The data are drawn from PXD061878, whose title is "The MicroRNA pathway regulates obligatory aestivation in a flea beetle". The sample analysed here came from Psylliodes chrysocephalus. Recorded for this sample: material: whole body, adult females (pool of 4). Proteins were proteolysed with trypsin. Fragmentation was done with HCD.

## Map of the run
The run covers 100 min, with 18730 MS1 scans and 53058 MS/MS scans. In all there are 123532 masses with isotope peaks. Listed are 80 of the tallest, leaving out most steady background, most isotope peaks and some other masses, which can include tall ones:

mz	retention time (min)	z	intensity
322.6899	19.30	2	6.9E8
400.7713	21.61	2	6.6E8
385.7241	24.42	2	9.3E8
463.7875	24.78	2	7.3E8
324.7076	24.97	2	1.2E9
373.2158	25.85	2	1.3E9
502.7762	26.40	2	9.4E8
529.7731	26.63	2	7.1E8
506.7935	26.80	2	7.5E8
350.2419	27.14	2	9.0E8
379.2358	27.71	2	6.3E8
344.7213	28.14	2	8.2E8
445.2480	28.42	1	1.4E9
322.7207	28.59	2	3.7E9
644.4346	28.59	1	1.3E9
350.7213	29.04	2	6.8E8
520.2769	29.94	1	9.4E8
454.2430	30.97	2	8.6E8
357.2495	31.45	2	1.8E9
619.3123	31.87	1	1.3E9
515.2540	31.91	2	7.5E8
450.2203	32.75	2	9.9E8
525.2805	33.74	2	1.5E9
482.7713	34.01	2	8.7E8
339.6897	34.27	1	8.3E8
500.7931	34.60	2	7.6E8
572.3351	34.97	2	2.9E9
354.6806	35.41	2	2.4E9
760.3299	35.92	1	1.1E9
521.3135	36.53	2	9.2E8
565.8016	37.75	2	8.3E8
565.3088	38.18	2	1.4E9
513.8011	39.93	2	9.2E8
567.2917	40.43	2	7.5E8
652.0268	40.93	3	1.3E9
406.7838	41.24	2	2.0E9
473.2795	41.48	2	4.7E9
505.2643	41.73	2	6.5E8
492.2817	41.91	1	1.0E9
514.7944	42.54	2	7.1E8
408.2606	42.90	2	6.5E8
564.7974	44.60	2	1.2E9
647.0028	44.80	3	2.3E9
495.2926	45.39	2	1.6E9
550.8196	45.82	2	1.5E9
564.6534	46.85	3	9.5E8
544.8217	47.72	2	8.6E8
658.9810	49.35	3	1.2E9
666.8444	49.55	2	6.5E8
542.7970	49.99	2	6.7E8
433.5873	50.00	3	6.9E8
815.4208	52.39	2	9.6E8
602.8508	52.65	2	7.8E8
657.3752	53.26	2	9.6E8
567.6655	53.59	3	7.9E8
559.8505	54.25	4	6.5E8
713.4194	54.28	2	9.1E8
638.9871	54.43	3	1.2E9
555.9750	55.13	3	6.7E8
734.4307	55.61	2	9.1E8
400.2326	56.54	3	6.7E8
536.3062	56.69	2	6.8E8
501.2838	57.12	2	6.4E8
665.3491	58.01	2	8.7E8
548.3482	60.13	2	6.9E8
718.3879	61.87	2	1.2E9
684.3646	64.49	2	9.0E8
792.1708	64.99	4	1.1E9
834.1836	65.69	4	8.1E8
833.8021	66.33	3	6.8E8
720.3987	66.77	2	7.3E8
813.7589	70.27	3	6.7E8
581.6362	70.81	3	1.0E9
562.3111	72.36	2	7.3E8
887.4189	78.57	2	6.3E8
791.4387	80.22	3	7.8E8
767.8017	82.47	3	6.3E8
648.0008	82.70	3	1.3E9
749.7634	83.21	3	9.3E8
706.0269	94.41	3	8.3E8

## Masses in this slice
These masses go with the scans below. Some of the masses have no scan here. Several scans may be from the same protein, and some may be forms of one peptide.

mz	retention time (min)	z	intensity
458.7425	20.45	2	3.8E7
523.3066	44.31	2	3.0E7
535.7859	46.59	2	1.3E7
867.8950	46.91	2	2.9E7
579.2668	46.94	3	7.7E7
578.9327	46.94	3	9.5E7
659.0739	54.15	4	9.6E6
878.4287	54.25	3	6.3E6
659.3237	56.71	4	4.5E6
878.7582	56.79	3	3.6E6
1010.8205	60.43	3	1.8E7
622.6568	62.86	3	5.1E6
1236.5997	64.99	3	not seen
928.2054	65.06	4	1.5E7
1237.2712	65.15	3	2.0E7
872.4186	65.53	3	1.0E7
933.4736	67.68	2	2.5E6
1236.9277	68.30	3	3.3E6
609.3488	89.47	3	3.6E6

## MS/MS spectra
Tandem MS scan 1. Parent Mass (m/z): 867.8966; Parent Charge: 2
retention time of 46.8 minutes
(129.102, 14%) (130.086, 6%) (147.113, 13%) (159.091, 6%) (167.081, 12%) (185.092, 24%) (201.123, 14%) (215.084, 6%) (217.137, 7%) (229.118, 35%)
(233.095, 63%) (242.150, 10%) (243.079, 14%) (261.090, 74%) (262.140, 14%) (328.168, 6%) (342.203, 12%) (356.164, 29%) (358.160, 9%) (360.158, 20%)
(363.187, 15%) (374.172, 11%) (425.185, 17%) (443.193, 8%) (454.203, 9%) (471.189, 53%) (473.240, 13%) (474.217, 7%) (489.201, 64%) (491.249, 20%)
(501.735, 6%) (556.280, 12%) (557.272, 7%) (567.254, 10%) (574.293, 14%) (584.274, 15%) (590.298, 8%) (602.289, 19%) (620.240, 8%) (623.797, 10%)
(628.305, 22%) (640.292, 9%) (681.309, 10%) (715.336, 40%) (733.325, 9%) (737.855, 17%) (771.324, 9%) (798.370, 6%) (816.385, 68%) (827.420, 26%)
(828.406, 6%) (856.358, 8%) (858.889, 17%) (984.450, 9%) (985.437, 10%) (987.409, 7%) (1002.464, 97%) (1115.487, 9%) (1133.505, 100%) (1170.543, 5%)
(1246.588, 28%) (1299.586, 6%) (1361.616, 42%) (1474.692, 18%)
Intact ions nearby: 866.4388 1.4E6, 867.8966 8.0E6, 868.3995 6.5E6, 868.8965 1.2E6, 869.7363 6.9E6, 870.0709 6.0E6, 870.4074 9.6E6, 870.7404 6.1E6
Peaks accounted for: 129.10: y1-H2O+, 130.09: y1-NH3+, 147.11: y1+, 159.09: immonium W, 201.12: int LD-CO, 229.12: int LD, 233.10: a2+, 243.08: b2-H2O+, 261.09: b2+, 262.14: y2+, 342.20: int LDI, 356.16: b3-H2O+, 360.16: int MLD, 363.19: y3+, 374.17: b3+, 454.20: int TSHQ, 471.19: b4-H2O+, 473.24: y4-H2O+, 474.22: y4-NH3+, 489.20: b4+, 491.25: y4+, 501.74: y8++, 567.25: y9++, 574.29: a5+, 584.27: b5-H2O+, 602.29: b5+, 623.80: y10++, 628.31: y5+, 681.31: y11++, 715.34: y6+, 733.33: b6+, 737.86: y12++, 798.37: y7-H2O+, 816.39: y7+, 858.89: parent-H2O++, 984.45: y8-H2O+, 985.44: y8-NH3+, 1002.46: y8+, 1115.49: y9-H2O+, 1133.51: y9+, 1246.59: y10+, 1361.62: y11+, 1474.69: y12+
Match: EMLDIMWTSHQTDK
P(correct): 99%
Source protein: Glycoside hydrolase family protein 48 (PSYICH_LOCUS14187, A0A9P0DCZ3)

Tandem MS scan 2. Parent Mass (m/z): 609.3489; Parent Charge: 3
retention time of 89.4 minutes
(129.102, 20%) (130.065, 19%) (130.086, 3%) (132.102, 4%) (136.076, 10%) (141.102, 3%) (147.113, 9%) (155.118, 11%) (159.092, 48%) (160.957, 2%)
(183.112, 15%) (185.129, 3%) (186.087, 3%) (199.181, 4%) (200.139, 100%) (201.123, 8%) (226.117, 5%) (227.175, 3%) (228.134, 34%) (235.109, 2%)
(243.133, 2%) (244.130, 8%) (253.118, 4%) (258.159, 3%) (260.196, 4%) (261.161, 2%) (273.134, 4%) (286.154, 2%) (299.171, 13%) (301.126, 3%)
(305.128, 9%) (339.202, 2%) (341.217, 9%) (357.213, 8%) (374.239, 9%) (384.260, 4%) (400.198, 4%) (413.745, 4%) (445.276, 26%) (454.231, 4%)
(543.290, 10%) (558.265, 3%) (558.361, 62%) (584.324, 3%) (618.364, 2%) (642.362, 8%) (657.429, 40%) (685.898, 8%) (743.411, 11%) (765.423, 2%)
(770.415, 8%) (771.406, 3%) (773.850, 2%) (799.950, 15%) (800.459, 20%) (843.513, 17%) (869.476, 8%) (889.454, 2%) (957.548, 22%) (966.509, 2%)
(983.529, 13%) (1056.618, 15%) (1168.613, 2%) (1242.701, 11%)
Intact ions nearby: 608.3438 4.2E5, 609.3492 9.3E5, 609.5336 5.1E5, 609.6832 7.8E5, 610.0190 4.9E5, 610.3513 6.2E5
Peaks accounted for: 129.10: y1-H2O+, 130.09: y1-NH3+, 147.11: y1+, 159.09: immonium W, 185.13: int LA, 186.09: int AN, 199.18: int LL-CO, 200.14: a2+, 227.18: int LL, 228.13: b2+, 244.13: int DK, 258.16: int WV-CO, 260.20: y2+, 273.13: int NW-CO, 286.15: int WV, 299.17: int LAN, 301.13: int NW, 341.22: b3+, 357.21: y3-NH3+, 374.24: y3+, 400.20: int WVN, 413.75: y7-NH3++, 445.28: y4+, 543.29: int LDKW, 558.36: y5+, 657.43: y6+, 685.90: y11++, 743.41: y12++, 770.42: b6+, 799.95: y13++, 843.51: y7+, 869.48: b7+, 957.55: y8+, 966.51: b8-NH3+, 983.53: b8+, 1056.62: y9+, 1242.70: y10+
Match: NLLDKWVNWVLANIK
P(correct): 99%
Source protein: Glycoside hydrolase family protein 48 (PSYICH_LOCUS14187, A0A9P0DCZ3)

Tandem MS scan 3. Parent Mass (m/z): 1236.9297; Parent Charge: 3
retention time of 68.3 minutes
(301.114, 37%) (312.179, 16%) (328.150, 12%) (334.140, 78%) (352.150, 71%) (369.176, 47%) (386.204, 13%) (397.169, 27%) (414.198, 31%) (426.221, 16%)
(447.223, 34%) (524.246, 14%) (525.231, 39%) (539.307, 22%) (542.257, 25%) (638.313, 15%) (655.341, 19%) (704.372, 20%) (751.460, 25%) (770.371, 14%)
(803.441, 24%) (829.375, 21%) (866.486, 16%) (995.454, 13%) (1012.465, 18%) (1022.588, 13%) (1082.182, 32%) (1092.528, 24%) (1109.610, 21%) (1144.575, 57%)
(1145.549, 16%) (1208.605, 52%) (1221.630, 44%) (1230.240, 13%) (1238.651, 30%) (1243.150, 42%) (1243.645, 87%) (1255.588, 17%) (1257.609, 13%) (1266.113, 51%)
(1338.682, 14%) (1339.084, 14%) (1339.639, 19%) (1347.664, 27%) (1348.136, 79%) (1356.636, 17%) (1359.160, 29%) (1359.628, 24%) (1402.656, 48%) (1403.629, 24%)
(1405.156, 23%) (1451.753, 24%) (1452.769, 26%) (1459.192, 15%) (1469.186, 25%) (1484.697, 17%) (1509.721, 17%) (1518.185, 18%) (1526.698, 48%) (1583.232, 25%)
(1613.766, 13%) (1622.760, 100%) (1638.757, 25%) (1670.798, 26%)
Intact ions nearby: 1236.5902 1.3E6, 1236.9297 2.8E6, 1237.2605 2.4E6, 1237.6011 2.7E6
Peaks accounted for: 328.15: int PET, 334.14: b3-H2O+, 352.15: b3+, 447.22: b4-H2O+, 704.37: y8+, 803.44: y9+, 1092.53: y12+, 1144.58: y23++, 1208.61: y25++, 1255.59: y13+, 1257.61: y26-NH3++, 1266.11: y26++, 1339.64: y14-NH3+, 1356.64: y14+, 1359.16: y27++, 1402.66: y28++, 1403.63: b13-H2O+, 1459.19: y29++, 1484.70: y15+, 1509.72: y30++, 1613.77: y32-H2O++, 1622.76: y32++, 1670.80: y17+
Match: SYTLPETLSWN[+0.9840]GAPGNLHVSVQTYSSDVGTGAATAR
P(correct): 90%
Source protein: Glycoside hydrolase family protein 48 (PSYICH_LOCUS14187, A0A9P0DCZ3)

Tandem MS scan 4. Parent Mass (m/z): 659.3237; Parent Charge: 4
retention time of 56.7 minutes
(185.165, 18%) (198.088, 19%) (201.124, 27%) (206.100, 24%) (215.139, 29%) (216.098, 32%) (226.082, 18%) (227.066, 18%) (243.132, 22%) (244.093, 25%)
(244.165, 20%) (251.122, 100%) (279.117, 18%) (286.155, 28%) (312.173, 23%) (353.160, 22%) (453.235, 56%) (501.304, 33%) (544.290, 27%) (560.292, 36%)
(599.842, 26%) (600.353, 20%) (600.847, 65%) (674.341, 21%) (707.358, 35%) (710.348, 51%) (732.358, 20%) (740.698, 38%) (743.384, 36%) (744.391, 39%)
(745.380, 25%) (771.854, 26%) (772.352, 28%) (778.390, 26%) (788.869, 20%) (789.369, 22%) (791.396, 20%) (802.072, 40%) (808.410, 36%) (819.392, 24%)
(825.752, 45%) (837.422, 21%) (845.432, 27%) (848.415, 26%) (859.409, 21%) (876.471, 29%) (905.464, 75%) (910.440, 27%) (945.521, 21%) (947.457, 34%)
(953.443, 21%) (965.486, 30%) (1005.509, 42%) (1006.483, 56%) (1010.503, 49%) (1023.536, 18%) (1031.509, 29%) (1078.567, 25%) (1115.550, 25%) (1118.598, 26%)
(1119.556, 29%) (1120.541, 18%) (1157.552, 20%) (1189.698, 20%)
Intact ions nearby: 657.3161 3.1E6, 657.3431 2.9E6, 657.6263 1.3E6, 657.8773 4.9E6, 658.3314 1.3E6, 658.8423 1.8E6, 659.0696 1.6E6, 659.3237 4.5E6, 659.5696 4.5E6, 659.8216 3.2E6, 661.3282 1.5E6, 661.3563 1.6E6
Peaks accounted for: 216.10: a2+, 226.08: b2-H2O+, 227.07: b2-NH3+, 244.09: b2+, 453.24: y7++, 560.29: y4+, 707.36: y5+, 771.85: b15-NH3++, 772.35: b15-NH3++ isotope, 808.41: y6+, 905.46: y7+
Match: QDPSWPAVEAHLNGGPAPTFTFHR isolated at M+2
P(correct): 50%
Alternatives: QDPSWPAVEAHLN[+0.9840]GGPAPTFTFHR isolated at M+1 (confidence 40%)
Source protein: Glycoside hydrolase family protein 48 (PSYICH_LOCUS14187, A0A9P0DCZ3)

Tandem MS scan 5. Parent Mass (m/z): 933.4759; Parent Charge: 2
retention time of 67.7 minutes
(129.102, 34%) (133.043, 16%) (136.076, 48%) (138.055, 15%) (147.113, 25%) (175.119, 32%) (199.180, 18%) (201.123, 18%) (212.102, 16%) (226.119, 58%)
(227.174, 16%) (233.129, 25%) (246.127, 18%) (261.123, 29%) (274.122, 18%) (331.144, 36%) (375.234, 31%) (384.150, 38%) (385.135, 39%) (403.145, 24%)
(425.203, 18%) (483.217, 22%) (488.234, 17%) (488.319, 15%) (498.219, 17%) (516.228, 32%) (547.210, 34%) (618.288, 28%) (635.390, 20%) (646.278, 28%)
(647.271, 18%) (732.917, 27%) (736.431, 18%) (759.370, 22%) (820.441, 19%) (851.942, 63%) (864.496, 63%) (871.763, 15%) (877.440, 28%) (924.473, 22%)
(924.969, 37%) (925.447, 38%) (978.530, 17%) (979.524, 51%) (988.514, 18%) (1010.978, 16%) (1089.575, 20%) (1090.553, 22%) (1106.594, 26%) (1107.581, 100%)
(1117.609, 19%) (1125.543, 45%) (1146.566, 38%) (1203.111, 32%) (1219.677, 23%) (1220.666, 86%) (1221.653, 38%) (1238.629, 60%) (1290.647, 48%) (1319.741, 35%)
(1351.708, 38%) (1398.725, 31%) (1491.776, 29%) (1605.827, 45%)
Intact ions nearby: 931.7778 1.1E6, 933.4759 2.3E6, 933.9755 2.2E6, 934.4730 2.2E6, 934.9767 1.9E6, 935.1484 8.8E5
Peaks accounted for: 136.08: immonium Y, 175.12: y1+, 201.12: int LS, 212.10: int PN, 233.13: a2+, 261.12: b2+, 375.23: y3+, 384.15: int PNGD, 483.22: int PNGDV, 488.32: y4+, 547.21: b5+, 618.29: a6+, 635.39: y5+, 646.28: b6+, 736.43: y6+, 759.37: b7+, 851.94: y16++, 864.50: y8+, 924.47: parent-H2O++, 924.97: parent-NH3++, 979.52: y9+, 1089.58: y10-H2O+, 1090.55: y10-NH3+, 1107.58: y10+, 1220.67: y11+, 1319.74: y12+, 1491.78: y14+, 1605.83: y15+
Match: YPNGDVIQN[+0.9840]GATFLSIR
P(correct): 99%
Source protein: Glycoside hydrolase family protein 48 (PSYICH_LOCUS14187, A0A9P0DCZ3)

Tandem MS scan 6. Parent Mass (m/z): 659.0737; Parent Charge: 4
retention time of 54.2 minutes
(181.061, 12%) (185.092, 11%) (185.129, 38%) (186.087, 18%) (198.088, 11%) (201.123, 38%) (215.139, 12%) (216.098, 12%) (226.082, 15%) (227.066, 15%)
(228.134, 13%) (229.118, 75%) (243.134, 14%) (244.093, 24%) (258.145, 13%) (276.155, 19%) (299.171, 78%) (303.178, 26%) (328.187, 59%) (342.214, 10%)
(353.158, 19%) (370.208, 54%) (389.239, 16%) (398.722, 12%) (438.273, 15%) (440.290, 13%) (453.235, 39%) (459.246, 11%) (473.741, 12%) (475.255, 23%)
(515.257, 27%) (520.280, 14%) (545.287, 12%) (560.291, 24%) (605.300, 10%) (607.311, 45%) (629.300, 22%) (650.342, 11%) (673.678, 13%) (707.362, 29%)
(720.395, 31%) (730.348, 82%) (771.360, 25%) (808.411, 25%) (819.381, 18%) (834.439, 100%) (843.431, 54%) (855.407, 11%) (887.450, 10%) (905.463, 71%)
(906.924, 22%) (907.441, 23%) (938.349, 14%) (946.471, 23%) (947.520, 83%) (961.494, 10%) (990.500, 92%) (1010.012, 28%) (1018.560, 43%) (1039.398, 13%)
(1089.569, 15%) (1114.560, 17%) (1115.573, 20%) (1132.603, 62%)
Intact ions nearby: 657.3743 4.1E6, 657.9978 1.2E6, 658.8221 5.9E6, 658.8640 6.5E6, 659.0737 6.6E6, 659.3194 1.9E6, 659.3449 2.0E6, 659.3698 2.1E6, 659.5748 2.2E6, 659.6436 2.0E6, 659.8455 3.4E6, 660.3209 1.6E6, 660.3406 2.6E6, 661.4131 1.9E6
Peaks accounted for: 216.10: a2+, 226.08: b2-H2O+, 227.07: b2-NH3+, 244.09: b2+, 453.24: y7++, 459.25: y3+, 560.29: y4+, 673.68: y19+++, 707.36: y5+, 771.36: b15-H2O++, 808.41: y6+, 855.41: b17-H2O++, 887.45: y7-H2O+, 905.46: y7+, 961.49: y18++, 1010.01: y19++
Match: QDPSWPAVEAHLNGGPAPTFTFHR isolated at M+1
P(correct): 90%
Source protein: Glycoside hydrolase family protein 48 (PSYICH_LOCUS14187, A0A9P0DCZ3)

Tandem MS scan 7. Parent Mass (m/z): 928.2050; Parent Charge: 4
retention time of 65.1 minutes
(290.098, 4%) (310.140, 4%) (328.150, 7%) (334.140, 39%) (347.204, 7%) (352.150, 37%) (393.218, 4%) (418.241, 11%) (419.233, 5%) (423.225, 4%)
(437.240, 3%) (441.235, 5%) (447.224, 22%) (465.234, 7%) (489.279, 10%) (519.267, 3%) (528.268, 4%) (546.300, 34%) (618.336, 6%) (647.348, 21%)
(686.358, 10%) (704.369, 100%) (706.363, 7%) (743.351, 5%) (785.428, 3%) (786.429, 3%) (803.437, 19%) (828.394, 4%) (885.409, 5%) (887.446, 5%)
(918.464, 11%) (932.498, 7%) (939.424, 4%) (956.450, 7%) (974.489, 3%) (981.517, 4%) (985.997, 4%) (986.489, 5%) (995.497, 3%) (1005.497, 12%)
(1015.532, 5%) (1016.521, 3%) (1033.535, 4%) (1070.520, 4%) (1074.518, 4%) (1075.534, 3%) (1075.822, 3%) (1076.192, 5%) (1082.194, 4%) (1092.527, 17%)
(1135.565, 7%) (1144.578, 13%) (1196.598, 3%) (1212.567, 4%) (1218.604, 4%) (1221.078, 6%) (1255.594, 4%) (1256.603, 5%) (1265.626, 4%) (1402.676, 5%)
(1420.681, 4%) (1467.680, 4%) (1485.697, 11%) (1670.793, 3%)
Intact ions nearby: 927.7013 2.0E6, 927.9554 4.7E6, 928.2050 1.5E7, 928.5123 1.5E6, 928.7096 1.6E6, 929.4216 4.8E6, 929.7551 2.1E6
Peaks accounted for: 290.10: int SSD, 310.14: int PET-H2O, 328.15: int PET, 334.14: b3-H2O+, 347.20: y3+, 352.15: b3+, 393.22: y9-H2O++, 418.24: y4+, 437.24: a4+, 441.24: int TLPE, 447.22: b4-H2O+, 465.23: b4+, 489.28: y5+, 519.27: int PGNLH, 528.27: int PETLS, 546.30: y6+, 618.34: int PGNLHV, 647.35: y7+, 686.36: y8-H2O+, 704.37: y8+, 785.43: y9-H2O+, 786.43: y9-H2O+ isotope, 803.44: y9+, 887.45: b8-H2O+, 918.46: y10+, 974.49: b9-H2O+, 1005.50: y11+, 1074.52: y12-H2O+, 1092.53: y12+, 1135.57: y23-H2O++, 1144.58: y23++, 1218.60: b23-NH3++, 1255.59: y13+, 1256.60: y26-H2O++, 1265.63: y26++, 1402.68: b13-H2O+, 1420.68: b13+, 1467.68: y15-NH3+, 1670.79: y17+
Match: SYTLPETLSWNGAPGNLHVSVQTYSSDVGTGAATAR isolated at M+2
P(correct): 90%
Source protein: Glycoside hydrolase family protein 48 (PSYICH_LOCUS14187, A0A9P0DCZ3)

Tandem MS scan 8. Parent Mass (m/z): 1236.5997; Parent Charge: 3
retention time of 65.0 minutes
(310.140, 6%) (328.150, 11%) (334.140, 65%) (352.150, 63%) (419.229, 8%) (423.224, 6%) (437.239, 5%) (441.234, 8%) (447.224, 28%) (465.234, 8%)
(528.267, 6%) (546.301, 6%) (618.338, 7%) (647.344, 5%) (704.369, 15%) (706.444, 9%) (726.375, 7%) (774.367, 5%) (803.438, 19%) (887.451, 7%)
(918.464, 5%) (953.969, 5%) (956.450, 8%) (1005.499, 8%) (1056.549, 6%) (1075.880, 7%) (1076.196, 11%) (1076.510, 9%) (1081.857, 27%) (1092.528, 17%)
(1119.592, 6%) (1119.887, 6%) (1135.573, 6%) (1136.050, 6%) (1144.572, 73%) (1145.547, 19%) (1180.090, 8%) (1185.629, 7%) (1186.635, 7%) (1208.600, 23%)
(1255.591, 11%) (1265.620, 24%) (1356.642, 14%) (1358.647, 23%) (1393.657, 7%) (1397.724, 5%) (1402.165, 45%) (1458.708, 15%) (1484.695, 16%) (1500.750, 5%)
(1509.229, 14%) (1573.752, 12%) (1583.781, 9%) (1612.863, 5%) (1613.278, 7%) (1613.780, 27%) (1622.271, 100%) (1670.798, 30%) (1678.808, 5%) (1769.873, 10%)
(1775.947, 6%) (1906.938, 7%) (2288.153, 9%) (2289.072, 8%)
Against scan 3, the neutral mass is about 0.99 Da lighter. Shared peaks include that scan's y9+, y12+, y13+, y14+, y15+, y17+, y23++ and y25++. Shifted by that mass, divided by the ion's charge: scan 3's y26++ to 1265.62, y27++ to 1358.65, y28++ to 1402.17, y29++ to 1458.71, y30++ to 1509.23.
Peaks accounted for: 310.14: int PET-H2O, 328.15: int PET, 334.14: b3-H2O+, 352.15: b3+, 437.24: a4+, 441.23: int TLPE, 447.22: b4-H2O+, 465.23: b4+, 528.27: int PETLS, 546.30: y6+, 618.34: int PGNLHV, 647.34: y7+, 704.37: y8+, 774.37: b7-H2O+, 803.44: y9+, 887.45: b8-H2O+, 918.46: y10+, 953.97: y19++, 1005.50: y11+, 1092.53: y12+, 1135.57: y23-H2O++, 1136.05: y23-NH3++, 1144.57: y23++, 1180.09: y24++, 1208.60: y25++, 1255.59: y13+, 1265.62: y26++, 1356.64: y14+, 1358.65: y27++, 1393.66: y28-NH3++, 1402.17: y28++, 1458.71: y29++, 1484.70: y15+, 1500.75: y30-NH3++, 1509.23: y30++, 1573.75: y31++, 1583.78: y16+, 1613.28: y32-H2O++, 1613.78: y32-NH3++, 1622.27: y32++, 1670.80: y17+, 1678.81: y33++, 1769.87: y18+, 1906.94: y19+, 2288.15: y23+
Match: SYTLPETLSWNGAPGNLHVSVQTYSSDVGTGAATAR
P(correct): 99%
Source protein: Glycoside hydrolase family protein 48 (PSYICH_LOCUS14187, A0A9P0DCZ3)

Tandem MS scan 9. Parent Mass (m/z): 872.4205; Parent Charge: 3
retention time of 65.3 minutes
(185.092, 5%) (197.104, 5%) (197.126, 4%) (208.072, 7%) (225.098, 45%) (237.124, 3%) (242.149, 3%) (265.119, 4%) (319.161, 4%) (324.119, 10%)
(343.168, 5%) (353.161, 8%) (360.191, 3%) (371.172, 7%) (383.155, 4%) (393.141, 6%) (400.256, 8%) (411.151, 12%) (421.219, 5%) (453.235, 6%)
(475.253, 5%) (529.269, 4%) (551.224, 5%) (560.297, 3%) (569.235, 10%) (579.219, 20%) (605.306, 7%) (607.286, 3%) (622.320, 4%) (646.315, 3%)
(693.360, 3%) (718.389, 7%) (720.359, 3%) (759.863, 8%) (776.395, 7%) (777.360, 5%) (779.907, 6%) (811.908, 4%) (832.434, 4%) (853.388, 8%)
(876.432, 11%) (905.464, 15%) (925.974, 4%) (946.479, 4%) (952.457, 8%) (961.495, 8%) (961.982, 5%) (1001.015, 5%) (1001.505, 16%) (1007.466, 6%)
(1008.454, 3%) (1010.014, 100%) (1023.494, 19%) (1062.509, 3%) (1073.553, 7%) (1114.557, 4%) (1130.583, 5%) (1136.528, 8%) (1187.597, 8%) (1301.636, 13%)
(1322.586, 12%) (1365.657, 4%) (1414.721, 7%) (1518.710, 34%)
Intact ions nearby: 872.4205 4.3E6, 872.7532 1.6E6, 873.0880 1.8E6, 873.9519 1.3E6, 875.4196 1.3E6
Peaks accounted for: 185.09: int PS, 324.12: b3+, 353.16: int PSW-H2O, 371.17: int PSW, 383.16: a4+, 393.14: b4-H2O+, 411.15: b4+, 453.24: y7++, 560.30: y4+, 579.22: b5-H2O+, 605.31: int PAVEAH, 776.40: y14++, 811.91: y15++, 876.43: y16++, 905.46: y7+, 925.97: y17++, 961.50: y18++, 1001.02: y19-H2O++, 1001.51: y19-NH3++, 1010.01: y19++, 1073.55: y9+, 1130.58: y10+, 1187.60: y11+, 1301.64: y12+, 1414.72: y13+
Match: [-17.0265]-QDPSWPAVEAHLNGGPAPTFTFHR
P(correct): 99%
Source protein: Glycoside hydrolase family protein 48 (PSYICH_LOCUS14187, A0A9P0DCZ3)
Likely co-fragmented peptide: SHPVWEMVMNELDR, charge 2, m/z 871.90; its peaks: 225.10: b2+, 421.22: b4+, 646.32: y5+, 777.36: y6+, 1007.47: y8+, 1322.59: y10+, 1518.71: y12+

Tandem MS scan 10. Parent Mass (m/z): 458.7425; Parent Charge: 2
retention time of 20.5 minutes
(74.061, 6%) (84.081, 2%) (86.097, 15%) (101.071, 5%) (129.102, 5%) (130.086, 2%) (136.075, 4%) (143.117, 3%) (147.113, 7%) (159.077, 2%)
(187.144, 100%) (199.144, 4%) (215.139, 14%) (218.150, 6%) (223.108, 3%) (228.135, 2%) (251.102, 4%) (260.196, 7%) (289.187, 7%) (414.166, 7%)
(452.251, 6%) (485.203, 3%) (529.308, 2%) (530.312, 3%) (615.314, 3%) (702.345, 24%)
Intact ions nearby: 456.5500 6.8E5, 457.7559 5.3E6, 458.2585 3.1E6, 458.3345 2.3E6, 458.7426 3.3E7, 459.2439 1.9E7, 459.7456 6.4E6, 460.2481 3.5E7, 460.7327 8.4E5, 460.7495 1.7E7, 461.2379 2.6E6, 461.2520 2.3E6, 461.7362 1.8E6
Peaks accounted for: 74.06: a1+, 84.08: immonium K-NH3, 86.10: immonium L/I, 129.10: y1-H2O+, 130.09: y1-NH3+, 136.08: immonium Y, 147.11: y1+, 187.14: a2+, 215.14: b2+, 218.15: y2+, 223.11: int SY-CO, 251.10: int SY, 289.19: y3+, 414.17: int SYY, 452.25: y4+, 485.20: int SYYA, 615.31: y5+, 702.35: y6+
Match: TLSYYAAK
P(correct): 99%
Source protein: Glycoside hydrolase family protein 48 (PSYICH_LOCUS14187, A0A9P0DCZ3)

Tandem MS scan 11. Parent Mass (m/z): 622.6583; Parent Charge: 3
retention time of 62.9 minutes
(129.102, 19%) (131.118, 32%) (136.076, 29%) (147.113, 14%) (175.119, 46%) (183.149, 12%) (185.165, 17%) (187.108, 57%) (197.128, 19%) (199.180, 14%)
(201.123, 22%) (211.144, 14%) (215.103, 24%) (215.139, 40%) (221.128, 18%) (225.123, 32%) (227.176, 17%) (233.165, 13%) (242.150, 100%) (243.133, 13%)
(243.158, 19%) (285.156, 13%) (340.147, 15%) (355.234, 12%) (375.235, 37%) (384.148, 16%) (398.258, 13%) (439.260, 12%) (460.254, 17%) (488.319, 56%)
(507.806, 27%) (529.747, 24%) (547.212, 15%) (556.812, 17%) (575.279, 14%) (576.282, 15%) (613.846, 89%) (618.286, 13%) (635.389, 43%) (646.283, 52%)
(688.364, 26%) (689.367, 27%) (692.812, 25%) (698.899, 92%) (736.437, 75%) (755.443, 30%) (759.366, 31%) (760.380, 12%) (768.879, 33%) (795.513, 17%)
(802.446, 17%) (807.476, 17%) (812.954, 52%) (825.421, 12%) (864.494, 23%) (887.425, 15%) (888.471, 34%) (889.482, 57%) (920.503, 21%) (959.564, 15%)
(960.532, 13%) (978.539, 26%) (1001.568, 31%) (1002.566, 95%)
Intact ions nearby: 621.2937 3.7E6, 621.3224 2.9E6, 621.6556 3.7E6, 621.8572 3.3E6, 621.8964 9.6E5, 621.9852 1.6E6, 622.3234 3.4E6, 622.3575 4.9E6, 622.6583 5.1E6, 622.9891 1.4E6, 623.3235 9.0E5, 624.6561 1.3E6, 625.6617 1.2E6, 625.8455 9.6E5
Peaks accounted for: 136.08: immonium Y, 175.12: y1+, 375.24: y3+, 488.32: y4+, 547.21: b5+, 618.29: a6+, 635.39: y5+, 646.28: b6+, 736.44: y6+, 759.37: b7+, 807.48: y7+, 864.49: y8+, 887.43: b8+, 960.53: y9-H2O+, 978.54: y9+
Match: YPNGDVIQNGATFLSIR isolated at M+1
P(correct): 99%
Source protein: Glycoside hydrolase family protein 48 (PSYICH_LOCUS14187, A0A9P0DCZ3)

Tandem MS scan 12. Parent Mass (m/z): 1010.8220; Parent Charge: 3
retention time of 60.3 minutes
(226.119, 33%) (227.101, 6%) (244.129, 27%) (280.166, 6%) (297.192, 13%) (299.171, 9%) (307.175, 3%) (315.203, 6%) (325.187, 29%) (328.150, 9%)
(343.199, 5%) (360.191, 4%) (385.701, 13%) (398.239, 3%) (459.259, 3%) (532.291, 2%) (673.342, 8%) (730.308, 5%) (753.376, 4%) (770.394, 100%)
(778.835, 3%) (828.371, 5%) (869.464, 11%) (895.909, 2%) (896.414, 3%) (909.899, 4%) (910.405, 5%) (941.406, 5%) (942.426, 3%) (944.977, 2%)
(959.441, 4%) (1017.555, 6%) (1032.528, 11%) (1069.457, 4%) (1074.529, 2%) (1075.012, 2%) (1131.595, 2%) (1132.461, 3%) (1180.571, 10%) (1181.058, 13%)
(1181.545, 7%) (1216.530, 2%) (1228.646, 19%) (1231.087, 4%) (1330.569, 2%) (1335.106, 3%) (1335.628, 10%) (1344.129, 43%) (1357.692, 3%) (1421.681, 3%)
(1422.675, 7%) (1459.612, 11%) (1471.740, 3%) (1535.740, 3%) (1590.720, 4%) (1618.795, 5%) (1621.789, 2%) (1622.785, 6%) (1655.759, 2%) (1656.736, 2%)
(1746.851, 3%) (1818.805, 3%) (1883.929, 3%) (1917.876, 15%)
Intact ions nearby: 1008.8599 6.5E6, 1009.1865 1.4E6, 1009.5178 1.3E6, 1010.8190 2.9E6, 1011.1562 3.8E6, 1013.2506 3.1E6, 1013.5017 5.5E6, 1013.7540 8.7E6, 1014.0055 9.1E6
Peaks accounted for: 226.12: b3-H2O+, 227.10: int PE, 244.13: b3+, 315.20: a4+, 325.19: b4-H2O+, 328.15: int PET, 343.20: b4+, 360.19: int PVY, 385.70: y7++, 459.26: int PVYV, 673.34: y6+, 753.38: y7-NH3+, 770.39: y7+, 828.37: b15-NH3++, 869.46: y8+, 1032.53: y9+, 1074.53: y18++, 1131.60: y10+, 1180.57: y20++, 1228.65: y11+, 1231.09: y21++, 1335.63: y23-NH3++, 1344.13: y23++, 1357.69: y12+, 1471.74: y13+, 1618.80: y14+, 1746.85: y15+, 1883.93: y16+
Match: GVSVPETPDTYHQFNEPVYVPPGWTGR isolated at M+1
P(correct): 99%
Source protein: Glycoside hydrolase family protein 48 (PSYICH_LOCUS14187, A0A9P0DCZ3)

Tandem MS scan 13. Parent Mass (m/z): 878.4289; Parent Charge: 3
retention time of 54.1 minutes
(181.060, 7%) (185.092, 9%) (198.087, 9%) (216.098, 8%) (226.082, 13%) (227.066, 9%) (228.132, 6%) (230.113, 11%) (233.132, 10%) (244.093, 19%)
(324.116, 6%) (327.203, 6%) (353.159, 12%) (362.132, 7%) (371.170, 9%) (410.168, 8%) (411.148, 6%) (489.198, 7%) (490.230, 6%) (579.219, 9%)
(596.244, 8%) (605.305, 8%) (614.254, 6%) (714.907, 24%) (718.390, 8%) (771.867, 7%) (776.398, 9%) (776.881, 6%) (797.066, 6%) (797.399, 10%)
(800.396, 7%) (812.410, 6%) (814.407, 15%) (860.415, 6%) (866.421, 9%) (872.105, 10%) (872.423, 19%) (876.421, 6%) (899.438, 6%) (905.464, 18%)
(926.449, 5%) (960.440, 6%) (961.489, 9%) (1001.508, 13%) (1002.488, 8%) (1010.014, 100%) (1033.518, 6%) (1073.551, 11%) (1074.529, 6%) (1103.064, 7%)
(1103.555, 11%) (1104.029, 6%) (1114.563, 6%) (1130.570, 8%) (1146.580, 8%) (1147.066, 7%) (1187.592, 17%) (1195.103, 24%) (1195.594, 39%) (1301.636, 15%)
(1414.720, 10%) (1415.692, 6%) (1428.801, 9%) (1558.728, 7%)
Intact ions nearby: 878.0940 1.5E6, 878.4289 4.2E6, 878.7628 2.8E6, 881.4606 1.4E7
Peaks accounted for: 185.09: int PS, 216.10: a2+, 226.08: b2-H2O+, 227.07: b2-NH3+, 228.13: int LN, 244.09: b2+, 324.12: b3-NH3+, 353.16: int PSW-H2O, 371.17: int PSW, 410.17: b4-H2O+, 411.15: b4-NH3+, 596.24: b5-H2O+, 605.31: int PAVEAH, 614.25: b5+, 771.87: b15-NH3++, 776.40: y14++, 797.07: y22+++, 797.40: y22+++ isotope, 872.11: parent-H2O+++, 872.42: parent-NH3+++, 876.42: y16++, 905.46: y7+, 961.49: y18++, 1001.51: y19-NH3++, 1010.01: y19++, 1073.55: y9+, 1103.06: y20++, 1130.57: y10+, 1146.58: y21++, 1187.59: y11+, 1195.10: y22++, 1195.59: y22++ isotope, 1301.64: y12+, 1414.72: y13+
Match: QDPSWPAVEAHLNGGPAPTFTFHR isolated at M+1
P(correct): 99%
Source protein: Glycoside hydrolase family protein 48 (PSYICH_LOCUS14187, A0A9P0DCZ3)

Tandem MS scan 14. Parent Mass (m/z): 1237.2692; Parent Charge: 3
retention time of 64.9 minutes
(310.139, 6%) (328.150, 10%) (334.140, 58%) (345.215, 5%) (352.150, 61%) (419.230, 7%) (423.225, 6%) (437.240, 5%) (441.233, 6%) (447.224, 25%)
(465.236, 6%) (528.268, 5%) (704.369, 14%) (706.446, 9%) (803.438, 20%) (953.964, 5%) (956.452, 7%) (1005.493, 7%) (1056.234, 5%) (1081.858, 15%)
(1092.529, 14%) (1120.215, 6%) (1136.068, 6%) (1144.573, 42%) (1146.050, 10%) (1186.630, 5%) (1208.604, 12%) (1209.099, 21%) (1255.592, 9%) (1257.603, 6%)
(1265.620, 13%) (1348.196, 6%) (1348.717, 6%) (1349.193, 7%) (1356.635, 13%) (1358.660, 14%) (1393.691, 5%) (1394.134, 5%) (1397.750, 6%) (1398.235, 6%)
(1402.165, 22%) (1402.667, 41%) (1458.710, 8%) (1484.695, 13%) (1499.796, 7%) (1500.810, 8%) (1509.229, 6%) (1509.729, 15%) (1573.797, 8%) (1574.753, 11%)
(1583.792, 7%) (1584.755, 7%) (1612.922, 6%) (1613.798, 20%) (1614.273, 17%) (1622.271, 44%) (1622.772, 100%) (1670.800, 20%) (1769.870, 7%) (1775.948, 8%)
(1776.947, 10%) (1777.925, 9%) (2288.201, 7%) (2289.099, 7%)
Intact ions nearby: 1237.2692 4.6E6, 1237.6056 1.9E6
Peaks accounted for: 310.14: int PET-H2O, 328.15: int PET, 334.14: b3-H2O+, 352.15: b3+, 437.24: a4+, 441.23: int TLPE, 447.22: b4-H2O+, 465.24: b4+, 528.27: int PETLS, 704.37: y8+, 803.44: y9+, 953.96: y19++, 1005.49: y11+, 1092.53: y12+, 1136.07: y23-NH3++, 1144.57: y23++, 1208.60: y25++, 1209.10: y25++ isotope, 1255.59: y13+, 1265.62: y26++, 1356.64: y14+, 1358.66: y27++, 1402.17: y28++, 1402.67: b13-H2O+, 1458.71: y29++, 1484.70: y15+, 1509.23: y30++, 1509.73: y30++ isotope, 1574.75: b15+, 1622.27: y32++, 1622.77: y32++ isotope, 1670.80: y17+, 1769.87: y18+
Match: SYTLPETLSWNGAPGNLHVSVQTYSSDVGTGAATAR isolated at M+2
P(correct): 99%
Source protein: Glycoside hydrolase family protein 48 (PSYICH_LOCUS14187, A0A9P0DCZ3)

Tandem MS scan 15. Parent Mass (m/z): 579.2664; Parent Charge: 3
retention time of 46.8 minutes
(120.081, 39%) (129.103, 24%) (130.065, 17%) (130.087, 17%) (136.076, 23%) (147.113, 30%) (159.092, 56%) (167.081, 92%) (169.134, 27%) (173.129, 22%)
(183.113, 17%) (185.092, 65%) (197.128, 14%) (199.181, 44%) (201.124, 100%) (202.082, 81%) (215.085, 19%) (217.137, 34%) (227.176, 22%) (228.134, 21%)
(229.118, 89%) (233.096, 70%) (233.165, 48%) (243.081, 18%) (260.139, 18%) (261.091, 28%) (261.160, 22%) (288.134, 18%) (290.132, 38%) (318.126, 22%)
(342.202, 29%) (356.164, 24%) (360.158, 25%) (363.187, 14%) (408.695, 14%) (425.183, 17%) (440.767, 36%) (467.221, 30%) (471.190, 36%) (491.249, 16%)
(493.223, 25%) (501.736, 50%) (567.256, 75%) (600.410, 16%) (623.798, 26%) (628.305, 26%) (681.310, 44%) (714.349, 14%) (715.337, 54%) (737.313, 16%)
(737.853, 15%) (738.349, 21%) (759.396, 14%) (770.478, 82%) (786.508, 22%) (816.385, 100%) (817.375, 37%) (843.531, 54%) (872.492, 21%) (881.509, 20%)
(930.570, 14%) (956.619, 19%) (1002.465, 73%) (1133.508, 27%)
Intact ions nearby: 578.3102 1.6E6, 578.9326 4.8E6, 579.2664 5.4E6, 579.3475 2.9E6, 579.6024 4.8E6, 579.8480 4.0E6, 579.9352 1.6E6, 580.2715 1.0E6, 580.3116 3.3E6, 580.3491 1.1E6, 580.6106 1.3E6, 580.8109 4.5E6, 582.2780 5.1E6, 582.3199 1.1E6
Peaks accounted for: 129.10: y1-H2O+, 130.09: y1-NH3+, 147.11: y1+, 159.09: immonium W, 233.10: a2+, 243.08: b2-H2O+, 261.09: b2+, 342.20: int LDI, 356.16: b3-H2O+, 360.16: int MLD, 363.19: y3+, 408.70: y7++, 471.19: b4-H2O+, 491.25: y4+, 493.22: y8-NH3++, 501.74: y8++, 567.26: y9++, 623.80: y10++, 628.31: y5+, 681.31: y11++, 715.34: y6+, 737.85: y12++, 738.35: y12++ isotope, 816.39: y7+, 1002.47: y8+, 1133.51: y9+
Match: EMLDIMWTSHQTDK isolated at M+1
P(correct): 99%
Source protein: Glycoside hydrolase family protein 48 (PSYICH_LOCUS14187, A0A9P0DCZ3)

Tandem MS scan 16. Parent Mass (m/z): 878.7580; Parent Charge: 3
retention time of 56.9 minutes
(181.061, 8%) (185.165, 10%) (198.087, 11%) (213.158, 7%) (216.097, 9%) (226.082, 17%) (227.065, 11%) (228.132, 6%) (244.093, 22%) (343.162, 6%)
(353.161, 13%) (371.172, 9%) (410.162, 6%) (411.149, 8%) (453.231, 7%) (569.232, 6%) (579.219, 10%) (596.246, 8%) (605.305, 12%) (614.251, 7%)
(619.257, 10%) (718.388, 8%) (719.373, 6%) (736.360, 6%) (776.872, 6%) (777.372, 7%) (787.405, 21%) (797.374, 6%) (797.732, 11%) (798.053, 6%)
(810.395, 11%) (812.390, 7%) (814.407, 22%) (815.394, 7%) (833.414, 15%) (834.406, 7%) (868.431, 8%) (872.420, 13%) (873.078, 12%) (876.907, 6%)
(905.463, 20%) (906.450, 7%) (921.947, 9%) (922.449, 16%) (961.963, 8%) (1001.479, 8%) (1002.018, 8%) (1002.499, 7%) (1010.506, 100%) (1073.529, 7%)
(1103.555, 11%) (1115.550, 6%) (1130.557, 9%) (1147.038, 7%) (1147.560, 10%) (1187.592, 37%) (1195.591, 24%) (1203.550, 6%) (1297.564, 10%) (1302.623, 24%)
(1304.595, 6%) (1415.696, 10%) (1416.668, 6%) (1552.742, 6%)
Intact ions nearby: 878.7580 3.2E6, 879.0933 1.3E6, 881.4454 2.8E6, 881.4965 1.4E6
Peaks accounted for: 216.10: a2+, 226.08: b2-H2O+, 227.07: b2-NH3+, 244.09: b2+, 410.16: b4-H2O+, 411.15: b4-NH3+, 453.23: y7++, 596.25: b5-H2O+, 614.25: b5+, 776.87: y14++, 777.37: y14++ isotope, 812.39: y15++, 872.42: parent-H2O+++, 876.91: y16++, 905.46: y7+, 961.96: y18++, 1001.48: y19-H2O++, 1010.51: y19++, 1073.53: y9+, 1103.56: y20++, 1130.56: y10+, 1147.04: y21++, 1187.59: y11+, 1195.59: y22++, 1302.62: y12+, 1415.70: y13+, 1552.74: y14+
Match: QDPSWPAVEAHLN[+0.9840]GGPAPTFTFHR isolated at M+1
P(correct): 90%
Source protein: Glycoside hydrolase family protein 48 (PSYICH_LOCUS14187, A0A9P0DCZ3)

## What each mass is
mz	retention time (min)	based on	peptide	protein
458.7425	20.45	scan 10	TLSYYAAK	Glycoside hydrolase family protein 48 (A0A9P0DCZ3)
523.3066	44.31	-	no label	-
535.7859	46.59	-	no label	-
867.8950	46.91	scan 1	EMLDIMWTSHQTDK	Glycoside hydrolase family protein 48 (A0A9P0DCZ3)
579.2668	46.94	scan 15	EMLDIMWTSHQTDK isolated at M+1	Glycoside hydrolase family protein 48 (A0A9P0DCZ3)
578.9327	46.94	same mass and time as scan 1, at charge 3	EMLDIMWTSHQTDK	Glycoside hydrolase family protein 48 (A0A9P0DCZ3)
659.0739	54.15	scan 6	QDPSWPAVEAHLNGGPAPTFTFHR isolated at M+1	Glycoside hydrolase family protein 48 (A0A9P0DCZ3)
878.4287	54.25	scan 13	QDPSWPAVEAHLNGGPAPTFTFHR isolated at M+1	Glycoside hydrolase family protein 48 (A0A9P0DCZ3)
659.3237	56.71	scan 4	QDPSWPAVEAHLNGGPAPTFTFHR isolated at M+2 (uncertain)	Glycoside hydrolase family protein 48 (A0A9P0DCZ3)
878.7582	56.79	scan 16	QDPSWPAVEAHLN[+0.9840]GGPAPTFTFHR isolated at M+1	Glycoside hydrolase family protein 48 (A0A9P0DCZ3)
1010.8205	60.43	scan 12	GVSVPETPDTYHQFNEPVYVPPGWTGR isolated at M+1	Glycoside hydrolase family protein 48 (A0A9P0DCZ3)
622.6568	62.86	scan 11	YPNGDVIQNGATFLSIR isolated at M+1	Glycoside hydrolase family protein 48 (A0A9P0DCZ3)
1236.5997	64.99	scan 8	SYTLPETLSWNGAPGNLHVSVQTYSSDVGTGAATAR	Glycoside hydrolase family protein 48 (A0A9P0DCZ3)
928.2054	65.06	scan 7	SYTLPETLSWNGAPGNLHVSVQTYSSDVGTGAATAR isolated at M+2	Glycoside hydrolase family protein 48 (A0A9P0DCZ3)
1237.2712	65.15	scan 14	SYTLPETLSWNGAPGNLHVSVQTYSSDVGTGAATAR isolated at M+2	Glycoside hydrolase family protein 48 (A0A9P0DCZ3)
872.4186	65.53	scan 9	[-17.0265]-QDPSWPAVEAHLNGGPAPTFTFHR	Glycoside hydrolase family protein 48 (A0A9P0DCZ3)
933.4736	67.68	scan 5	YPNGDVIQN[+0.9840]GATFLSIR	Glycoside hydrolase family protein 48 (A0A9P0DCZ3)
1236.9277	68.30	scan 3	SYTLPETLSWN[+0.9840]GAPGNLHVSVQTYSSDVGTGAATAR	Glycoside hydrolase family protein 48 (A0A9P0DCZ3)
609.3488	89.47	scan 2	NLLDKWVNWVLANIK	Glycoside hydrolase family protein 48 (A0A9P0DCZ3)

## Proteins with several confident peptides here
- Scans 1, 2, 3, 4, 5, 6, 7, 8, 9, 10, 11, 12, 13, 14, 15 and 16: 7 peptides of Glycoside hydrolase family protein 48 (PSYICH_LOCUS14187, A0A9P0DCZ3). These scans cover residues 459-473, 479-522, 534-591 and 596-619 of its 639 residues.